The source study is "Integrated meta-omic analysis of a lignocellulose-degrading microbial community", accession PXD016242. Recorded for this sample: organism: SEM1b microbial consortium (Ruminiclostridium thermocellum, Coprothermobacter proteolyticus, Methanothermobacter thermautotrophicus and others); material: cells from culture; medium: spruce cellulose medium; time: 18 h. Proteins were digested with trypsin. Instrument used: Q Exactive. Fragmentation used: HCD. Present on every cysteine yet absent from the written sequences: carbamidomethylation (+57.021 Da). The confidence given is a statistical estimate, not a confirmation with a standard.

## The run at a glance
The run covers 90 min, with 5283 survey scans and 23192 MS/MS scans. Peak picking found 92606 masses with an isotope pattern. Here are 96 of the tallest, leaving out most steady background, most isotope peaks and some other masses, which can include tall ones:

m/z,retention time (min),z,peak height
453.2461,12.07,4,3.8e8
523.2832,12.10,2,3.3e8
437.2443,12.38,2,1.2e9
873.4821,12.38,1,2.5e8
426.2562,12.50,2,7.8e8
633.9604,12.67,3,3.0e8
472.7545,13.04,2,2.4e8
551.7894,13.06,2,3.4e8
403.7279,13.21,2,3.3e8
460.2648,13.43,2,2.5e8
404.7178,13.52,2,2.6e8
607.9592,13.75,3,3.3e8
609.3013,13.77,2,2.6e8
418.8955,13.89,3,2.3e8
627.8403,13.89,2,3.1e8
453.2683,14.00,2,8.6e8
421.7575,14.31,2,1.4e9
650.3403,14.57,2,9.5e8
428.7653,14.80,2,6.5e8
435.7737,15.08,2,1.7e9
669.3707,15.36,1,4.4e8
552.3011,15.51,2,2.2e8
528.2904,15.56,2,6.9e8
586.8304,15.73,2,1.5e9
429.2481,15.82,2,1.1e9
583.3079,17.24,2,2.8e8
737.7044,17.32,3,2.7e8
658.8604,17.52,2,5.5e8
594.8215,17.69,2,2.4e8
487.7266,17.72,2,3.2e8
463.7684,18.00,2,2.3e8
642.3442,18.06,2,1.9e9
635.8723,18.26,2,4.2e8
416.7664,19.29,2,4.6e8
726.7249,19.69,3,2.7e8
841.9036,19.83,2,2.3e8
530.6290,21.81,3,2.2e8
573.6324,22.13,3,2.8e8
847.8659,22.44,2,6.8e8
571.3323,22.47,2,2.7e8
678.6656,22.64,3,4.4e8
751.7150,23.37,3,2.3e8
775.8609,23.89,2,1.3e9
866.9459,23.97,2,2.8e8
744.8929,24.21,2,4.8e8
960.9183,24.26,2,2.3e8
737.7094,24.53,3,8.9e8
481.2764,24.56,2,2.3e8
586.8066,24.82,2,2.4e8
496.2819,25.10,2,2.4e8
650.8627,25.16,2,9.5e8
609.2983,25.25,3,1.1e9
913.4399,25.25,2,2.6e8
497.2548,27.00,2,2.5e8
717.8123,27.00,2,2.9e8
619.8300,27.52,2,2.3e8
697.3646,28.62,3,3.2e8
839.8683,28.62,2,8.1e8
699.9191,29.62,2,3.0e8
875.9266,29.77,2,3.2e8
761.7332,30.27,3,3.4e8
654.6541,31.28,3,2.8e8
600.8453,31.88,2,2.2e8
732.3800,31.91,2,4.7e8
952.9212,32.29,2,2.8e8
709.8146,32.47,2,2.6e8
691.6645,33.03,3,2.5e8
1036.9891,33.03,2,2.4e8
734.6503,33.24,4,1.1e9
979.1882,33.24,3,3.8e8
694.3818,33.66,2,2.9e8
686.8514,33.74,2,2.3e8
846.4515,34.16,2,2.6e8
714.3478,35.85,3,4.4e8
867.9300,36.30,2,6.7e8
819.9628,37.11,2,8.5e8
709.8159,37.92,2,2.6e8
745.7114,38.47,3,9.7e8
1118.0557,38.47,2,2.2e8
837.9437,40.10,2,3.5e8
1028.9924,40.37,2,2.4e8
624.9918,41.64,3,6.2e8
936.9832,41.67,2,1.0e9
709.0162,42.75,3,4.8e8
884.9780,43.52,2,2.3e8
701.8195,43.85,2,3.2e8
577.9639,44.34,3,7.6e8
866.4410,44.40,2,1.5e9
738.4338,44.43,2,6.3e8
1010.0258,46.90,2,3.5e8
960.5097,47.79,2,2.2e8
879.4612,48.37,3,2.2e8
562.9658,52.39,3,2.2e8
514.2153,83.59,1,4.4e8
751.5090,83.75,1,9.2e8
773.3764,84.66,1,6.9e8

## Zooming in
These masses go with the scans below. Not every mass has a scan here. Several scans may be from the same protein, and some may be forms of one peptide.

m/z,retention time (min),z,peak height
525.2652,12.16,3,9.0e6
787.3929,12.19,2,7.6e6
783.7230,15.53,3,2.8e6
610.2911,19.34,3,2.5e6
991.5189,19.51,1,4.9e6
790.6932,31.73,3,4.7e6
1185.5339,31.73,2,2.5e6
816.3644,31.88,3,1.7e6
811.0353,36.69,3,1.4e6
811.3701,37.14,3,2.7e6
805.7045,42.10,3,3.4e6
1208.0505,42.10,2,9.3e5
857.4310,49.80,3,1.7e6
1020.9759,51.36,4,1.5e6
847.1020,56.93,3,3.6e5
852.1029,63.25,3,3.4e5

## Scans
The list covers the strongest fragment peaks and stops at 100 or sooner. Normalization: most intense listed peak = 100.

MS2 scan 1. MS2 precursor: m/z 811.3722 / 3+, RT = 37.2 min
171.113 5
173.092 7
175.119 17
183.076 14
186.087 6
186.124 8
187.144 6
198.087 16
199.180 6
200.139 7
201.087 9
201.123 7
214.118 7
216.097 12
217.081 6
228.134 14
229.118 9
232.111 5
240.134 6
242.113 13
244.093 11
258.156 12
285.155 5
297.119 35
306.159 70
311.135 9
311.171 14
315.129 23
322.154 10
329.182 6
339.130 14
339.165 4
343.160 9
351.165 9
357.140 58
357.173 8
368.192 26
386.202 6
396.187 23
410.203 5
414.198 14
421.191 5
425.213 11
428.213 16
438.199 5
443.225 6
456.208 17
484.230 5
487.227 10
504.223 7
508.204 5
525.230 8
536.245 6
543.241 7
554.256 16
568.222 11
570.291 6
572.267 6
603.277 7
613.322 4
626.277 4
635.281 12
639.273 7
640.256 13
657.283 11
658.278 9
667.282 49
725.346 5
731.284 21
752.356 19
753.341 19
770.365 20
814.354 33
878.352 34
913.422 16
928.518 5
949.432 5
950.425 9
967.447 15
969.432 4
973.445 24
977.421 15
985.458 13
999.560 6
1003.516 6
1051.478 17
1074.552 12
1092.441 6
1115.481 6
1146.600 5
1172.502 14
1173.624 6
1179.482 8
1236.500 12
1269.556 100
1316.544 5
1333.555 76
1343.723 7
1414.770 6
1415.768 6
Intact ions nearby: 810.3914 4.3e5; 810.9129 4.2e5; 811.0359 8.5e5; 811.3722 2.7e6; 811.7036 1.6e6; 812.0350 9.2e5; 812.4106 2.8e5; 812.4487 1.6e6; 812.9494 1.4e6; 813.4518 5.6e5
Peak annotations:
175.119	y1
306.159	y2
568.222	y4
731.284	y5
878.352	y6
977.421	y7
1092.441	y8
1179.482	y9
1236.500	y10
1333.555	y11
667.282	y11²⁺
201.087	b2
315.129	b3
414.198	b4
543.241	b5
657.283	b6
770.365	b7
985.458	b9
504.223	y4-CH4SO
357.140	y5-H2O²⁺
814.354	y6-CH4SO
913.422	y7-CH4SO
1115.481	y9-CH4SO
1172.502	y10-CH4SO
1269.556	y11-CH4SO
635.281	y11-CH4SO²⁺
658.278	y11-H2O²⁺
183.076	b2-H2O
297.119	b3-H2O
396.187	b4-H2O
525.230	b5-H2O
639.273	b6-H2O
640.256	b6-NH3
752.356	b7-H2O
753.341	b7-NH3
967.447	b9-H2O
173.092	a2
386.202	a4
186.087	int. AN
186.124	int. NV-CO
198.087	int. NT-H2O
200.139	int. NI-CO
201.123	int. VE-CO
214.118	int. NV
216.097	int. NT
228.134	int. NI
229.118	int. VE
242.113	int. PGS
244.093	int. EN
285.155	int. ANV
311.171	int. INT-H2O
329.182	int. INT
343.160	int. NVE
443.225	int. NINT
456.208	int. PGSDV
603.277	int. PGSDVF
Suggested sequence: EANVENINTIPGSDVFYM[Oxidation]DMR picked at isotope +1 (95%)

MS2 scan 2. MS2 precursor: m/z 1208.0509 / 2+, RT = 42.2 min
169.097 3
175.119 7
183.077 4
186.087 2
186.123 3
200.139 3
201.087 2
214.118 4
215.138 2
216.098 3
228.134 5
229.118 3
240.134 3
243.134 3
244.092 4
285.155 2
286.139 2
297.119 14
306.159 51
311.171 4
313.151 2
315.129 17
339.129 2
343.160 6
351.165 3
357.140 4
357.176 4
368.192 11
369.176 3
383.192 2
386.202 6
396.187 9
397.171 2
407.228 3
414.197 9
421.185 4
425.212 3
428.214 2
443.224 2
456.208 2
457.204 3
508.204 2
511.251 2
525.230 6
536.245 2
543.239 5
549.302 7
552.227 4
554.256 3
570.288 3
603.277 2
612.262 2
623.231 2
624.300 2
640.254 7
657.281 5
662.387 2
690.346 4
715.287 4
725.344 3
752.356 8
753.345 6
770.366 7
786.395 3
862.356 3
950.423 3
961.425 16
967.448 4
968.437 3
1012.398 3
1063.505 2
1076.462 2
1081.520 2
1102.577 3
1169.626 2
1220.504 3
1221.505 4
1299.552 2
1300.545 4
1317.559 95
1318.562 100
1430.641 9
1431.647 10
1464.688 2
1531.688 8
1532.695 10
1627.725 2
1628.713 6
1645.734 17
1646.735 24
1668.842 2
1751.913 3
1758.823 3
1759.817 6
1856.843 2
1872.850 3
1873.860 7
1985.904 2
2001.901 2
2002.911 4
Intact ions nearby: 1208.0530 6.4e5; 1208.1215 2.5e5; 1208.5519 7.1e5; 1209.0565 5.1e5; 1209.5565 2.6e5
Peak annotations:
175.119	y1
306.159	y2
421.185	y3
552.227	y4
715.287	y5
862.356	y6
961.425	y7
1076.462	y8
1220.504	y10
1317.559	y11
1430.641	y12
1531.688	y13
1645.734	y14
1758.823	y15
1872.850	y16
2001.901	y17
201.087	b2
315.129	b3
414.197	b4
543.239	b5
657.281	b6
770.366	b7
1299.552	y11-H2O
1627.725	y14-H2O
1628.713	y14-NH3
183.077	b2-H2O
297.119	b3-H2O
396.187	b4-H2O
397.171	b4-NH3
525.230	b5-H2O
640.254	b6-NH3
752.356	b7-H2O
753.345	b7-NH3
967.448	b9-H2O
968.437	b9-NH3
1081.520	b10-NH3
386.202	a4
186.087	int. AN
186.123	int. NV-CO
200.139	int. NI-CO
214.118	int. NV
215.138	int. TI
216.098	int. NT
228.134	int. NI
229.118	int. VE
244.092	int. EN
285.155	int. ANV
343.160	int. NVE
357.140	int. PGSD
357.176	int. ENI
443.224	int. NINT
456.208	int. PGSDV
457.204	int. NVEN
603.277	int. PGSDVF
1221.505	y10 M+1
1318.562	y11 M+1
1431.647	y12 M+1
1532.695	y13 M+1
1646.735	y14 M+1
1759.817	y15 M+1
2002.911	y17 M+1
Suggested sequence: EANVENINTIPGSDVFYMDMR (99%)

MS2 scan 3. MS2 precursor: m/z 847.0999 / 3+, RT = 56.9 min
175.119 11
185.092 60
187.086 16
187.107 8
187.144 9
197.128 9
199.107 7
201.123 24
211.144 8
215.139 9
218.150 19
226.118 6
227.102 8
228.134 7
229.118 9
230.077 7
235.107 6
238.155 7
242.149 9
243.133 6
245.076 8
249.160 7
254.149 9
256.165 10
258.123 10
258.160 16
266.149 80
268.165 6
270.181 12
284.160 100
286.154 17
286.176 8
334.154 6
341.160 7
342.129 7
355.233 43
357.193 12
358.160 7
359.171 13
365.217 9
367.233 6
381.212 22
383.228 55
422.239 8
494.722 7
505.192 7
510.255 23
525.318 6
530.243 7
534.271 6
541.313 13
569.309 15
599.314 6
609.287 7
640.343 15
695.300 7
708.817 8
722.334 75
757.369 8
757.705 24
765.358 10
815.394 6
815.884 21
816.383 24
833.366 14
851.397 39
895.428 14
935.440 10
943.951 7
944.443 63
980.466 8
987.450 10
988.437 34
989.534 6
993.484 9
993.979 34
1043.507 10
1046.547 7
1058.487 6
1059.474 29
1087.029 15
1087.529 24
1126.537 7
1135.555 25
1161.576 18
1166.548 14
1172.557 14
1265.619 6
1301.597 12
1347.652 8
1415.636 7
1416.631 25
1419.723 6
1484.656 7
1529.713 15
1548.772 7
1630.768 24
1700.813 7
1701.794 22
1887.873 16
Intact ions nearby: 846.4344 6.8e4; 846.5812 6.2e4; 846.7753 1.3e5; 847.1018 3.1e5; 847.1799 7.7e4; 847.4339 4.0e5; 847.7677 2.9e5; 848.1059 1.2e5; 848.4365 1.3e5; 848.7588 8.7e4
Peak annotations:
218.150	y2
381.212	y3
510.255	y4
722.334	y6
988.437	y8
494.722	y8²⁺
1059.474	y9
530.243	y9²⁺
1172.557	y10
1301.597	y11
1416.631	y12
708.817	y12²⁺
1529.713	y13
765.358	y13²⁺
1630.768	y14
815.884	y14²⁺
1701.794	y15
851.397	y15²⁺
1887.873	y16
944.443	y16²⁺
993.979	y17²⁺
1043.507	y18²⁺
1087.029	y19²⁺
1135.555	y20²⁺
757.369	y20³⁺
270.181	b3
367.233	b4
1161.576	b21²⁺
201.123	y2-NH3
833.366	y7-H2O
935.440	y16-H2O²⁺
1126.537	y20-H2O²⁺
185.092	int. PS
187.107	int. SV
187.144	int. TI-CO
197.128	int. TI-H2O
199.107	int. Q[Deamidated]P-CO
211.144	int. IP
215.139	int. TI
227.102	int. Q[Deamidated]P
229.118	int. ID
235.107	int. YA
243.133	int. EL
245.076	int. DE
258.123	int. WA
258.160	int. VW-CO
266.149	int. PSV-H2O
268.165	int. GIP
284.160	int. PSV
286.154	int. VW
286.176	int. SVV
341.160	int. WAT-H2O
342.129	int. Q[Deamidated]PD
357.193	int. VWA
358.160	int. IDE
359.171	int. WAT
383.228	int. PSVV
505.192	int. PDEY
569.309	int. PSVVW
640.343	int. PSVVWA
816.383	y14²⁺ M+1
1087.529	y19²⁺ M+1
Suggested sequence: VGIPSVVWATIDELAHQ[Deamidated]PDEYAK (95%)

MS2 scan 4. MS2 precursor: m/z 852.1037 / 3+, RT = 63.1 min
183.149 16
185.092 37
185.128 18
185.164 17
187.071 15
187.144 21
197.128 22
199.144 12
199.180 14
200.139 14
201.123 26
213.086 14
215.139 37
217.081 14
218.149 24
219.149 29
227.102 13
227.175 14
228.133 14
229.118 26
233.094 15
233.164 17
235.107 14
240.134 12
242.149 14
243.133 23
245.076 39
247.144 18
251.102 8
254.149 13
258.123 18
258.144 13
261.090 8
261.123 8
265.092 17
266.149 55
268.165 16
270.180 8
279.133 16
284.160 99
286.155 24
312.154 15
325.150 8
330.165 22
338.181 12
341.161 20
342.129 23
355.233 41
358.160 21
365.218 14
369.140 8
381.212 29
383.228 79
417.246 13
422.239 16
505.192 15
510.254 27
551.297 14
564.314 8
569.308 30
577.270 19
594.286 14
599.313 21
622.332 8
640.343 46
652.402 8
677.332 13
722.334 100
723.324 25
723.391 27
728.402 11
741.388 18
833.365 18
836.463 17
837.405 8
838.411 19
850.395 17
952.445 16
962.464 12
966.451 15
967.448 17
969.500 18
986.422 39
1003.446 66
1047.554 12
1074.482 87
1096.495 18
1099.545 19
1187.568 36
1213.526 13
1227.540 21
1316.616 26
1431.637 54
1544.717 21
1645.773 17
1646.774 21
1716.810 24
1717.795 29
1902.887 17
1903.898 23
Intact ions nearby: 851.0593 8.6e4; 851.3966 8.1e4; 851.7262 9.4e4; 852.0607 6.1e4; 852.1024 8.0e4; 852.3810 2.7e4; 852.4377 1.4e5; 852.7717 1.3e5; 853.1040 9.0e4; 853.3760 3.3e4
Compared with scan 3, this peptide measures about 15.01 Da heavier. Recurring here: that scan's b3, y2, y3, y4 and y6. Moved by the same mass: that scan's y8 to 1003.446, y9 to 1074.482, y10 to 1187.568, y11 to 1316.616, y12 to 1431.637.
Peak annotations:
218.149	y2
381.212	y3
510.254	y4
722.334	y6
850.395	y7
1003.446	y8
1074.482	y9
1187.568	y10
594.286	y10²⁺
1316.616	y11
1431.637	y12
1544.717	y13
1645.773	y14
1716.810	y15
1902.887	y16
270.180	b3
652.402	b7
200.139	y2-H2O
201.123	y2-NH3
833.365	y7-NH3
986.422	y8-NH3
266.149	int. PSV-H2O
268.165	int. GIP
284.160	int. PSV
312.154	int. TID-H2O
330.165	int. TID
338.181	int. LAH[Oxidation]
342.129	int. PDE
358.160	int. IDE
383.228	int. PSVV
505.192	int. PDEY
569.308	int. PSVVW
640.343	int. PSVVWA
1646.774	y14 M+1
1903.898	y16 M+1
Suggested sequence: VGIPSVVWATIDELAH[Oxidation]QPDEYAK (75%)

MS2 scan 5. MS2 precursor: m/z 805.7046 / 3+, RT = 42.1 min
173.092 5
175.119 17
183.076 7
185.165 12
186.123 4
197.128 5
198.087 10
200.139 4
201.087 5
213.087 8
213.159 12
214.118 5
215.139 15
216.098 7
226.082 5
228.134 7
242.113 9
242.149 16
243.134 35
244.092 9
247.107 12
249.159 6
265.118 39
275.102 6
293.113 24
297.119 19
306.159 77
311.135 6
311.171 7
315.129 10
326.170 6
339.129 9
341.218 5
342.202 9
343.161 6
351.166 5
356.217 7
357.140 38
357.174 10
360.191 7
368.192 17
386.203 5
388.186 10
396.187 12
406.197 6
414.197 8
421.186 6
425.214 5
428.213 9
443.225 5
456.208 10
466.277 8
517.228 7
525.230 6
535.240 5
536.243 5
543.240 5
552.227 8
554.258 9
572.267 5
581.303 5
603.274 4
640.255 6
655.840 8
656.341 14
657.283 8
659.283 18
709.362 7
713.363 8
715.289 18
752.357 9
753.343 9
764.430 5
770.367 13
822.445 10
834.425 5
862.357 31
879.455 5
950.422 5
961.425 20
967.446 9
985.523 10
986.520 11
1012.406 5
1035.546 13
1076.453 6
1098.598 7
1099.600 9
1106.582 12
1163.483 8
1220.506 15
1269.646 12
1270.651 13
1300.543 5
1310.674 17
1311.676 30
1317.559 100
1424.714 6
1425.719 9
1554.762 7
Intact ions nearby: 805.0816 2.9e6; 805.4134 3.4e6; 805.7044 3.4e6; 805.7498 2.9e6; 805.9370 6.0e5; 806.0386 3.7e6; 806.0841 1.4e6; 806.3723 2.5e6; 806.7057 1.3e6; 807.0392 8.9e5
The same neutral mass as scan 2, in a different charge state and at about the same time. The peaks in common include scan 2's y3, y4, y5, y6, y7, y8, y10 and y11.
Peak annotations:
175.119	y1
306.159	y2
421.186	y3
552.227	y4
715.289	y5
862.357	y6
961.425	y7
1076.453	y8
1163.483	y9
1220.506	y10
1317.559	y11
659.283	y11²⁺
201.087	b2
315.129	b3
414.197	b4
543.240	b5
657.283	b6
770.367	b7
1300.543	y11-NH3
183.076	b2-H2O
297.119	b3-H2O
396.187	b4-H2O
525.230	b5-H2O
640.255	b6-NH3
752.357	b7-H2O
753.343	b7-NH3
967.446	b9-H2O
173.092	a2
386.203	a4
242.113	int. PGS
343.161	int. NVE
357.140	int. PGSD
357.174	int. ENI
443.225	int. NINT
456.208	int. PGSDV
603.274	int. PGSDVF
Suggested sequence: EANVENINTIPGSDVFYMDMR (99%)
Another precursor seems to contribute: GAIVYAGVDYEAILR/2 at m/z 805.43, with b3 242.149, b4 341.218, y6 764.430, y7 879.455, y9 1035.546, y10 1106.582, y11 1269.646

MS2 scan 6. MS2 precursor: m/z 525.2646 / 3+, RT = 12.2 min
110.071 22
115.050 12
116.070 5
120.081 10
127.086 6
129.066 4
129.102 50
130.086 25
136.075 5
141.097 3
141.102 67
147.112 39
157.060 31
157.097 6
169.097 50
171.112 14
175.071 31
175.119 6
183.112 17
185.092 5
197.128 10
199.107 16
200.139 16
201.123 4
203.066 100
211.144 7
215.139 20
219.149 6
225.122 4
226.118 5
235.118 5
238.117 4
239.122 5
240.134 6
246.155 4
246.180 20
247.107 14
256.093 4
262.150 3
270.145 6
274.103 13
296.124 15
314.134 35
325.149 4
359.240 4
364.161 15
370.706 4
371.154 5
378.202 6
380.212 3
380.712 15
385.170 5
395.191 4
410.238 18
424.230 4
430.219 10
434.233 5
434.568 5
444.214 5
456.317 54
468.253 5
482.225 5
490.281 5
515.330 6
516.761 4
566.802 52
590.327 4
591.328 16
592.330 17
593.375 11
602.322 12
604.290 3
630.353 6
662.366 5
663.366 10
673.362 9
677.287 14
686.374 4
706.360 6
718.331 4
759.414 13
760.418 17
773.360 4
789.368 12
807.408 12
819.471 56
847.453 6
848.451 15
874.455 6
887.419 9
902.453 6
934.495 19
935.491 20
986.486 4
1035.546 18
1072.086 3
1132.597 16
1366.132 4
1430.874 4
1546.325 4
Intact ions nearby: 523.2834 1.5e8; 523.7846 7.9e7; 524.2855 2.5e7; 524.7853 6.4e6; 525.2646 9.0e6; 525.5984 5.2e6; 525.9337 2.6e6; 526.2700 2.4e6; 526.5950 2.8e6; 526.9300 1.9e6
Peak annotations:
147.112	y1
246.180	y2
456.317	y4
593.375	y5
819.471	y7
410.238	y7²⁺
934.495	y8
1035.546	y9
1132.597	y10
566.802	y10²⁺
602.322	y11²⁺
434.233	y12³⁺
203.066	b2
274.103	b3
371.154	b4
129.102	y1-H2O
130.086	y1-NH3
256.093	b3-H2O
175.071	a2
240.134	int. APA
270.145	int. APT
296.124	int. PTD-H2O
314.134	int. PTD
364.161	int. PEH
385.170	int. APTD
482.225	int. PAPTD
673.362	int. PEHPLV
677.287	int. PTDPEH
110.071	imm H
434.568	y12³⁺ M+1
935.491	y8 M+1
Suggested sequence: SDAPAPTDPEHPLVK (99%)

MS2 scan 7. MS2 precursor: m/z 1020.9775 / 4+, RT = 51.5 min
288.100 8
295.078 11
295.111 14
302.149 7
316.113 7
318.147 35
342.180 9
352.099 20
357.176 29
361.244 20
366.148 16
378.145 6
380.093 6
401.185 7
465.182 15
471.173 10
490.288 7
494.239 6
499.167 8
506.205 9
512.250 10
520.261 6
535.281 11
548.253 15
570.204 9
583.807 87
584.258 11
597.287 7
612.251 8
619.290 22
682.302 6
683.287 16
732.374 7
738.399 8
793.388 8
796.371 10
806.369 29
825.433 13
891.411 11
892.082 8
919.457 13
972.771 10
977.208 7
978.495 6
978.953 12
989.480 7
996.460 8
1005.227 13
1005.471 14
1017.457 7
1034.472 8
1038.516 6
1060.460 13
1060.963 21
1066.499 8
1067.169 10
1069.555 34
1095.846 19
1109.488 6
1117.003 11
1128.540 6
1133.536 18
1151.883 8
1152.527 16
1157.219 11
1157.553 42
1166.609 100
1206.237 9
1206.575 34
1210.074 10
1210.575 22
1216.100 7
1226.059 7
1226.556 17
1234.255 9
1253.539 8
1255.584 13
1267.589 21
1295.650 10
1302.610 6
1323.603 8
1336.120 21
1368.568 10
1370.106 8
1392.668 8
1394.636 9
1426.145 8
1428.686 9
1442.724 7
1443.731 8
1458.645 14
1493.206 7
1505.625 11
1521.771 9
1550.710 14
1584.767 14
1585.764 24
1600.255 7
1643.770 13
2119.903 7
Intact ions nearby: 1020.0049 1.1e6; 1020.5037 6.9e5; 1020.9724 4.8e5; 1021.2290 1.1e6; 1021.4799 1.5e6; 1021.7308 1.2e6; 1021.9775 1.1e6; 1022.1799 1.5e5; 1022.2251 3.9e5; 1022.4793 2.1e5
Peak annotations:
361.244	y3
490.288	y4
738.399	y6
825.433	y7
1069.555	y9
535.281	y9²⁺
1166.609	y10
583.807	y10²⁺
1295.650	y11
1442.724	y12
978.495	y16²⁺
1210.074	y20²⁺
1267.589	y21²⁺
1336.120	y22²⁺
1392.668	y23²⁺
1095.846	y28³⁺
1133.536	y29³⁺
1157.219	y30³⁺
1206.237	y31³⁺
318.147	b3
465.182	b4
612.251	b5
683.287	b6
796.371	b7
401.185	b4-CH4SO
548.253	b5-CH4SO
619.290	b6-CH4SO
732.374	b7-CH4SO
584.258	a5
316.113	int. DEA
342.180	int. PPF
352.099	int. GM[Oxidation]M[Oxidation]
366.148	int. M[Oxidation]FA
499.167	int. GM[Oxidation]M[Oxidation]F
1157.553	y30³⁺ M+1
1206.575	y31³⁺ M+1
1210.575	y20²⁺ M+1
1443.731	y12 M+1
Suggested sequence: IGM[Oxidation]M[Oxidation]FALSVDEALHDNFSDRDELFEPPFSTFEITK (99%)

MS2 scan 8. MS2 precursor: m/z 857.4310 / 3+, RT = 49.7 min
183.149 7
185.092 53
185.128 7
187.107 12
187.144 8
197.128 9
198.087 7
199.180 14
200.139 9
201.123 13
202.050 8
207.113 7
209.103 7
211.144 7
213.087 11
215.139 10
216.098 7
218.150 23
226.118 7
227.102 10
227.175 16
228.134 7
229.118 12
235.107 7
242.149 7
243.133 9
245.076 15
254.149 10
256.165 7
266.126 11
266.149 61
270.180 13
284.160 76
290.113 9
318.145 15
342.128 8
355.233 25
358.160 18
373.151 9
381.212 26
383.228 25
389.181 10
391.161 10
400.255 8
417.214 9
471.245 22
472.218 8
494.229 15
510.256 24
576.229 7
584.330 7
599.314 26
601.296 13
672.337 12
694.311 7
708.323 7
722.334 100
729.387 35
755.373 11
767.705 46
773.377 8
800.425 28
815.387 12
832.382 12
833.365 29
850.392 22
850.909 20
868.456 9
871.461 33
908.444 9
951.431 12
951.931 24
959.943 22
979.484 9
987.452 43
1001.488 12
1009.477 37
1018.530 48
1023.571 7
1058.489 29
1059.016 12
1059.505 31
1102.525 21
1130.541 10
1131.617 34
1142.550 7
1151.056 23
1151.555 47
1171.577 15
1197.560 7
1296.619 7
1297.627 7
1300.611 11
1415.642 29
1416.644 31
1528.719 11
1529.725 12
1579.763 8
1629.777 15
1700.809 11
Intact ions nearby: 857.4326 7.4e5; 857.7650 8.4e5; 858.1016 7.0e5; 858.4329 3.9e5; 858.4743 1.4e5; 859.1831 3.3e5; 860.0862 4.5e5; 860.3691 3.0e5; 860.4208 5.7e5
Compared with scan 3, this peptide measures about 30.99 Da heavier. The peaks in common include that scan's b3, y2, y3, y4 and y6. Moved by the same mass, divided by the ion's charge: that scan's y16²⁺ to 959.943, y17²⁺ to 1009.477, y18²⁺ to 1059.016, y19²⁺ to 1102.525, y20²⁺ to 1151.056.
Peak annotations:
218.150	y2
381.212	y3
510.256	y4
722.334	y6
850.392	y7
987.452	y8
494.229	y8²⁺
1058.489	y9
1171.577	y10
1300.611	y11
1415.642	y12
708.323	y12²⁺
1528.719	y13
1629.777	y14
815.387	y14²⁺
1700.809	y15
850.909	y15²⁺
959.943	y16²⁺
1009.477	y17²⁺
1059.016	y18²⁺
1102.525	y19²⁺
1151.056	y20²⁺
767.705	y20³⁺
270.180	b3
200.139	y2-H2O
201.123	y2-NH3
832.382	y7-H2O
833.365	y7-NH3
951.431	y16-NH3²⁺
1142.550	y20-NH3²⁺
266.149	int. PSV-H2O
284.160	int. PSV
342.128	int. PDE
358.160	int. IDE
373.151	int. W[Dioxidation]AT-H2O
383.228	int. PSVV
389.181	int. VW[Dioxidation]A
391.161	int. W[Dioxidation]AT
417.214	int. VVW[Dioxidation]
471.245	int. IDEL
576.229	int. PDEYA
601.296	int. PSVVW[Dioxidation]
672.337	int. PSVVW[Dioxidation]A
951.931	y16-NH3²⁺ M+1
1151.555	y20²⁺ M+1
1416.644	y12 M+1
1529.725	y13 M+1
Suggested sequence: VGIPSVVW[Dioxidation]ATIDELAHQPDEYAK (90%)

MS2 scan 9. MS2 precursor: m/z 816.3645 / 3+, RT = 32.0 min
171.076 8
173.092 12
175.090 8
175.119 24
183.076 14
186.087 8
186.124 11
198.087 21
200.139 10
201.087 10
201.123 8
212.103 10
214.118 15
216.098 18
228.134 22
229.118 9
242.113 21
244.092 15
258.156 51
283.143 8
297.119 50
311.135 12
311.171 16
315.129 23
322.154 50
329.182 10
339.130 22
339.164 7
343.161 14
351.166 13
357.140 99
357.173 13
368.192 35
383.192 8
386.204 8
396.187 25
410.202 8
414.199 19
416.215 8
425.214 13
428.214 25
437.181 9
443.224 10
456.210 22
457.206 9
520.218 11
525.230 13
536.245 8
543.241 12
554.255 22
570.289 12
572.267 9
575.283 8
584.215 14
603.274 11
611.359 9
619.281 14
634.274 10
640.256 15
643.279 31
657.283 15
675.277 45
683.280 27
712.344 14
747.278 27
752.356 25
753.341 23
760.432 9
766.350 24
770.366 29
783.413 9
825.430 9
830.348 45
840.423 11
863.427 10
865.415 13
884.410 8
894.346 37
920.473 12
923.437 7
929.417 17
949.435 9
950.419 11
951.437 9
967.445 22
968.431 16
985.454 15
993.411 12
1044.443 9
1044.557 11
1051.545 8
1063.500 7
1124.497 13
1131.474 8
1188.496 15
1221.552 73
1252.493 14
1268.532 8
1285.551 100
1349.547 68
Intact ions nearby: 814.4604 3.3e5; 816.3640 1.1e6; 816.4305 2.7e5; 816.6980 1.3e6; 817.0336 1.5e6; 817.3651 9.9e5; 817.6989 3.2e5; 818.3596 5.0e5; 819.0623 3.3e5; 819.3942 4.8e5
Against scan 5, this peptide measures about 31.98 Da heavier. Shared peaks include that scan's b2, b3, b4, b5, b6, b7 and y1. Shifted by that mass: scan 5's y4 to 584.215, y5 to 747.278, y6 to 894.346, y7 to 993.411, y10 to 1252.493.
Peak annotations:
175.119	y1
322.154	y2
437.181	y3
584.215	y4
747.278	y5
894.346	y6
993.411	y7
1252.493	y10
1349.547	y11
675.277	y11²⁺
201.087	b2
315.129	b3
414.199	b4
543.241	b5
657.283	b6
770.366	b7
884.410	b8
985.454	b9
258.156	y2-CH4SO
520.218	y4-CH4SO
683.280	y5-CH4SO
830.348	y6-CH4SO
929.417	y7-CH4SO
1044.443	y8-CH4SO
1131.474	y9-CH4SO
1188.496	y10-CH4SO
1285.551	y11-CH4SO
643.279	y11-CH4SO²⁺
183.076	b2-H2O
297.119	b3-H2O
396.187	b4-H2O
525.230	b5-H2O
640.256	b6-NH3
752.356	b7-H2O
753.341	b7-NH3
967.445	b9-H2O
968.431	b9-NH3
173.092	a2
386.204	a4
242.113	int. PGS
311.171	int. INT-H2O
329.182	int. INT
339.164	int. ENI-H2O
343.161	int. NVE
357.140	int. PGSD
357.173	int. ENI
443.224	int. NINT
456.210	int. PGSDV
457.206	int. NVEN
603.274	int. PGSDVF
Suggested sequence: EANVENINTIPGSDVFYM[Oxidation]DM[Oxidation]R (99%)

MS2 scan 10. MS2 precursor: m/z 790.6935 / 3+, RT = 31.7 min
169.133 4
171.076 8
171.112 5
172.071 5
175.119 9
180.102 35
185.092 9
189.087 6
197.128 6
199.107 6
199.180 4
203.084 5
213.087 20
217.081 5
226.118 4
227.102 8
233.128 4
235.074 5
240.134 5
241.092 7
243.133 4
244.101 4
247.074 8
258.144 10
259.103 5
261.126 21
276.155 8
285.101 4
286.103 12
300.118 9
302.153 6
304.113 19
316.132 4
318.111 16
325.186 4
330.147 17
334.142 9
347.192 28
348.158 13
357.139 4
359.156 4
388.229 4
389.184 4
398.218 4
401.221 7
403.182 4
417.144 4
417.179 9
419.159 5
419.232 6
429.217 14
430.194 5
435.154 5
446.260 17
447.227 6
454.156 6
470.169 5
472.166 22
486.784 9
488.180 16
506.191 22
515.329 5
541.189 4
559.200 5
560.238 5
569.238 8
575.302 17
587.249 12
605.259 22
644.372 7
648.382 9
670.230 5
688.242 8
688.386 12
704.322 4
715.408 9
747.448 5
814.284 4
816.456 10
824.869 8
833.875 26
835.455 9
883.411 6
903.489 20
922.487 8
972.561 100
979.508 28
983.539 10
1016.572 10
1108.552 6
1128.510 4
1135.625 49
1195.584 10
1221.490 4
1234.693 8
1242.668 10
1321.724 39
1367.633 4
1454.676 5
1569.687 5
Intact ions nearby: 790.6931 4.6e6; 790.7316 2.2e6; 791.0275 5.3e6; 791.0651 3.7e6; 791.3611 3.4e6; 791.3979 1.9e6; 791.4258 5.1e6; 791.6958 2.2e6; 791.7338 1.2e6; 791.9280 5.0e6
Peak annotations:
276.155	y2
347.192	y3
446.260	y4
575.302	y5
688.386	y6
835.455	y7
922.487	y8
979.508	y9
1108.552	y10
1195.584	y11
1367.633	y13
1569.687	y15
833.875	y16²⁺
883.411	y17²⁺
189.087	b2
304.113	b3
435.154	b4
506.191	b5
605.259	b6
704.322	b7
258.144	y2-H2O
824.869	y16-H2O²⁺
171.076	b2-H2O
286.103	b3-H2O
417.144	b4-H2O
488.180	b5-H2O
587.249	b6-H2O
300.118	int. PDS
302.153	int. MAV
318.111	int. DMA
357.139	int. PDSG
401.221	int. MAVV
417.179	int. DMAV
419.159	int. TDMA
472.166	int. PDSGD
559.200	int. PDSGDS
Suggested sequence: STDMAVVPDSGDSEGSFIEVAEK (99%)

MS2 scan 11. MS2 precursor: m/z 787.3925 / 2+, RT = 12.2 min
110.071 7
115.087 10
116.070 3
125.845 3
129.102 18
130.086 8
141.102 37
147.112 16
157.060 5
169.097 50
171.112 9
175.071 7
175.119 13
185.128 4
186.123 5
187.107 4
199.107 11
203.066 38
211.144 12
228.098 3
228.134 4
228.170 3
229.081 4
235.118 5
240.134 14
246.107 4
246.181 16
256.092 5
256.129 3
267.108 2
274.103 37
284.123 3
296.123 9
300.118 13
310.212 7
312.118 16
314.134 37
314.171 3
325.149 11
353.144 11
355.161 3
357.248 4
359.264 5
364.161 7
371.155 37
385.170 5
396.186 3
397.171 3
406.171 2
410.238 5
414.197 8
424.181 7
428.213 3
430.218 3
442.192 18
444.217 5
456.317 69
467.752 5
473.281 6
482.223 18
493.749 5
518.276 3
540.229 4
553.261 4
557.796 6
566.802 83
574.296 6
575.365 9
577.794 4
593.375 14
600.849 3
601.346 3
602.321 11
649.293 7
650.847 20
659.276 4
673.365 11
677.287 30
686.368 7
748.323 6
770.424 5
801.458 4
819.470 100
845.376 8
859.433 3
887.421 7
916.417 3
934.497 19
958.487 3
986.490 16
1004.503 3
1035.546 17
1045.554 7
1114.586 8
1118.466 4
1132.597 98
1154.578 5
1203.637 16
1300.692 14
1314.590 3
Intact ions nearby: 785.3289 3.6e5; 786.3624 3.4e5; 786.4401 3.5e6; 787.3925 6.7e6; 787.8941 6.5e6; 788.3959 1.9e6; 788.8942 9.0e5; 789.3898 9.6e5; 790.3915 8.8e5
Same neutral mass as scan 6, in a different charge state and at about the same time. The peaks in common include scan 6's y5, y7, y7²⁺, y8, y9, y10, y10²⁺ and y11²⁺.
Peak annotations:
147.112	y1
246.181	y2
359.264	y3
456.317	y4
593.375	y5
819.470	y7
410.238	y7²⁺
934.497	y8
467.752	y8²⁺
1035.546	y9
518.276	y9²⁺
1132.597	y10
566.802	y10²⁺
1203.637	y11
602.321	y11²⁺
1300.692	y12
650.847	y12²⁺
686.368	y13²⁺
203.066	b2
274.103	b3
371.155	b4
442.192	b5
1118.466	b11
129.102	y1-H2O
130.086	y1-NH3
228.170	y2-H2O
801.458	y7-H2O
1114.586	y10-H2O
557.796	y10-H2O²⁺
256.092	b3-H2O
353.144	b4-H2O
424.181	b5-H2O
175.071	a2
246.107	a3
414.197	a5
141.102	int. AP-CO
169.097	int. AP
171.112	int. PT-CO
199.107	int. PT
211.144	int. PL
235.118	int. HP
240.134	int. APA
267.108	int. EH
284.123	int. DAP
296.123	int. PTD-H2O
310.212	int. PLV
314.134	int. PTD
355.161	int. DAPA
364.161	int. PEH
385.170	int. APTD
482.223	int. PAPTD
540.229	int. PTDPE
574.296	int. PEHPL
673.365	int. PEHPLV
677.287	int. PTDPEH
110.071	imm H
Suggested sequence: SDAPAPTDPEHPLVK (90%)

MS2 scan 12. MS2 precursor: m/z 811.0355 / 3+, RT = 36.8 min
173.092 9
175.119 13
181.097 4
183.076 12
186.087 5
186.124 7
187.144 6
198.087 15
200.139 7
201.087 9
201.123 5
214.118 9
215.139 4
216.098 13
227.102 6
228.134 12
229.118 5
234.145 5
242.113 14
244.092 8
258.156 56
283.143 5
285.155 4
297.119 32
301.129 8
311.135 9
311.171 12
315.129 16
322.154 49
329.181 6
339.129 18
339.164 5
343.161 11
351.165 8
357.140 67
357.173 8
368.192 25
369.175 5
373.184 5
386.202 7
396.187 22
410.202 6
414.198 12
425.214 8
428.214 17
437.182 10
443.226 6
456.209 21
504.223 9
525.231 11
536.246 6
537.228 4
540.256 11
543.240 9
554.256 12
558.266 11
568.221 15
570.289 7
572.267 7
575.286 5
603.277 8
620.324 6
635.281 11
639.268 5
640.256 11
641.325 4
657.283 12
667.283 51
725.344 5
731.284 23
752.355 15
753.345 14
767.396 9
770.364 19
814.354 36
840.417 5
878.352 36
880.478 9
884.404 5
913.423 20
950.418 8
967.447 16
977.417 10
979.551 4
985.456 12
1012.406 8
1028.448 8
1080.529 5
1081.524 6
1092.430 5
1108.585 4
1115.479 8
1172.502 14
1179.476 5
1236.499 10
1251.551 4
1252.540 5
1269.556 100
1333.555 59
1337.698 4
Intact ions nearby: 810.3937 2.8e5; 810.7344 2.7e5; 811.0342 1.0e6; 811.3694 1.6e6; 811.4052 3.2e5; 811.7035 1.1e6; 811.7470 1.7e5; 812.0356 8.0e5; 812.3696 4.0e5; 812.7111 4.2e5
Compared with scan 9, the neutral mass is about 15.99 Da lighter. Recurring here: that scan's b5, b6, b7, b8, b9, y1, y2 and y3. Moved by the same mass: scan 9's y4 to 568.221, y5 to 731.284, y6 to 878.352, y7 to 977.417, y10 to 1236.499.
Peak annotations:
175.119	y1
322.154	y2
437.182	y3
568.221	y4
731.284	y5
878.352	y6
977.417	y7
1179.476	y9
1236.499	y10
1333.555	y11
667.283	y11²⁺
201.087	b2
315.129	b3
414.198	b4
543.240	b5
657.283	b6
770.364	b7
884.404	b8
985.456	b9
258.156	y2-CH4SO
373.184	y3-CH4SO
504.223	y4-CH4SO
357.140	y5-H2O²⁺
814.354	y6-CH4SO
913.423	y7-CH4SO
1028.448	y8-CH4SO
1115.479	y9-CH4SO
1172.502	y10-CH4SO
1269.556	y11-CH4SO
635.281	y11-CH4SO²⁺
183.076	b2-H2O
297.119	b3-H2O
396.187	b4-H2O
525.231	b5-H2O
639.268	b6-H2O
640.256	b6-NH3
752.355	b7-H2O
753.345	b7-NH3
967.447	b9-H2O
1080.529	b10-H2O
1081.524	b10-NH3
173.092	a2
386.202	a4
186.087	int. AN
186.124	int. NV-CO
187.144	int. TI-CO
198.087	int. NT-H2O
200.139	int. NI-CO
201.123	int. VE-CO
214.118	int. NV
215.139	int. TI
216.098	int. NT
228.134	int. NI
229.118	int. VE
242.113	int. PGS
244.092	int. EN
285.155	int. ANV
311.171	int. INT-H2O
329.181	int. INT
343.161	int. NVE
443.226	int. NINT
456.209	int. PGSDV
603.277	int. PGSDVF
Suggested sequence: EANVENINTIPGSDVFYMDM[Oxidation]R (99%)

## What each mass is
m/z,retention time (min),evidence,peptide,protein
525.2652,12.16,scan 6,SDAPAPTDPEHPLVK,Succinyl-diaminopimelate desuccinylase (B5Y767)
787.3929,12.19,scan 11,SDAPAPTDPEHPLVK,Succinyl-diaminopimelate desuccinylase (B5Y767)
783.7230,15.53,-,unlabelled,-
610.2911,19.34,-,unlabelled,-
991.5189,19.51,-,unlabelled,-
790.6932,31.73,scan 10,STDMAVVPDSGDSEGSFIEVAEK,Succinyl-diaminopimelate desuccinylase (B5Y767)
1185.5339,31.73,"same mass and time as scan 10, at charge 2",STDMAVVPDSGDSEGSFIEVAEK,Succinyl-diaminopimelate desuccinylase (B5Y767)
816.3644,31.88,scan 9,EANVENINTIPGSDVFYM[Oxidation]DM[Oxidation]R,Succinyl-diaminopimelate desuccinylase (B5Y767)
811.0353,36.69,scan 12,EANVENINTIPGSDVFYMDM[Oxidation]R,Succinyl-diaminopimelate desuccinylase (B5Y767)
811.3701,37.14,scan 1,EANVENINTIPGSDVFYM[Oxidation]DMR picked at isotope +1,Succinyl-diaminopimelate desuccinylase (B5Y767)
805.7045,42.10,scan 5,EANVENINTIPGSDVFYMDMR,Succinyl-diaminopimelate desuccinylase (B5Y767)
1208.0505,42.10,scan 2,EANVENINTIPGSDVFYMDMR,Succinyl-diaminopimelate desuccinylase (B5Y767)
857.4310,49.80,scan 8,VGIPSVVW[Dioxidation]ATIDELAHQPDEYAK,Succinyl-diaminopimelate desuccinylase (B5Y767)
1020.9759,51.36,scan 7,IGM[Oxidation]M[Oxidation]FALSVDEALHDNFSDRDELFEPPFSTFEITK,Succinyl-diaminopimelate desuccinylase (B5Y767)
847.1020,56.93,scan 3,VGIPSVVWATIDELAHQ[Deamidated]PDEYAK,Succinyl-diaminopimelate desuccinylase (B5Y767)
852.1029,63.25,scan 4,VGIPSVVWATIDELAH[Oxidation]QPDEYAK (uncertain),"Succinyl-diaminopimelate desuccinylase (B5Y767), if the peptide is right"

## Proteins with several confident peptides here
- Scans 1, 2, 3, 5, 6, 7, 8, 9, 10, 11 and 12: 5 peptides of Succinyl-diaminopimelate desuccinylase (COPRO5265_0246, B5Y767, Coprothermobacter proteolyticus). These scans cover residues 177-199, 227-261, 263-283, 320-334 and 365-387 of its 406 residues. Scan 4 may belong here too.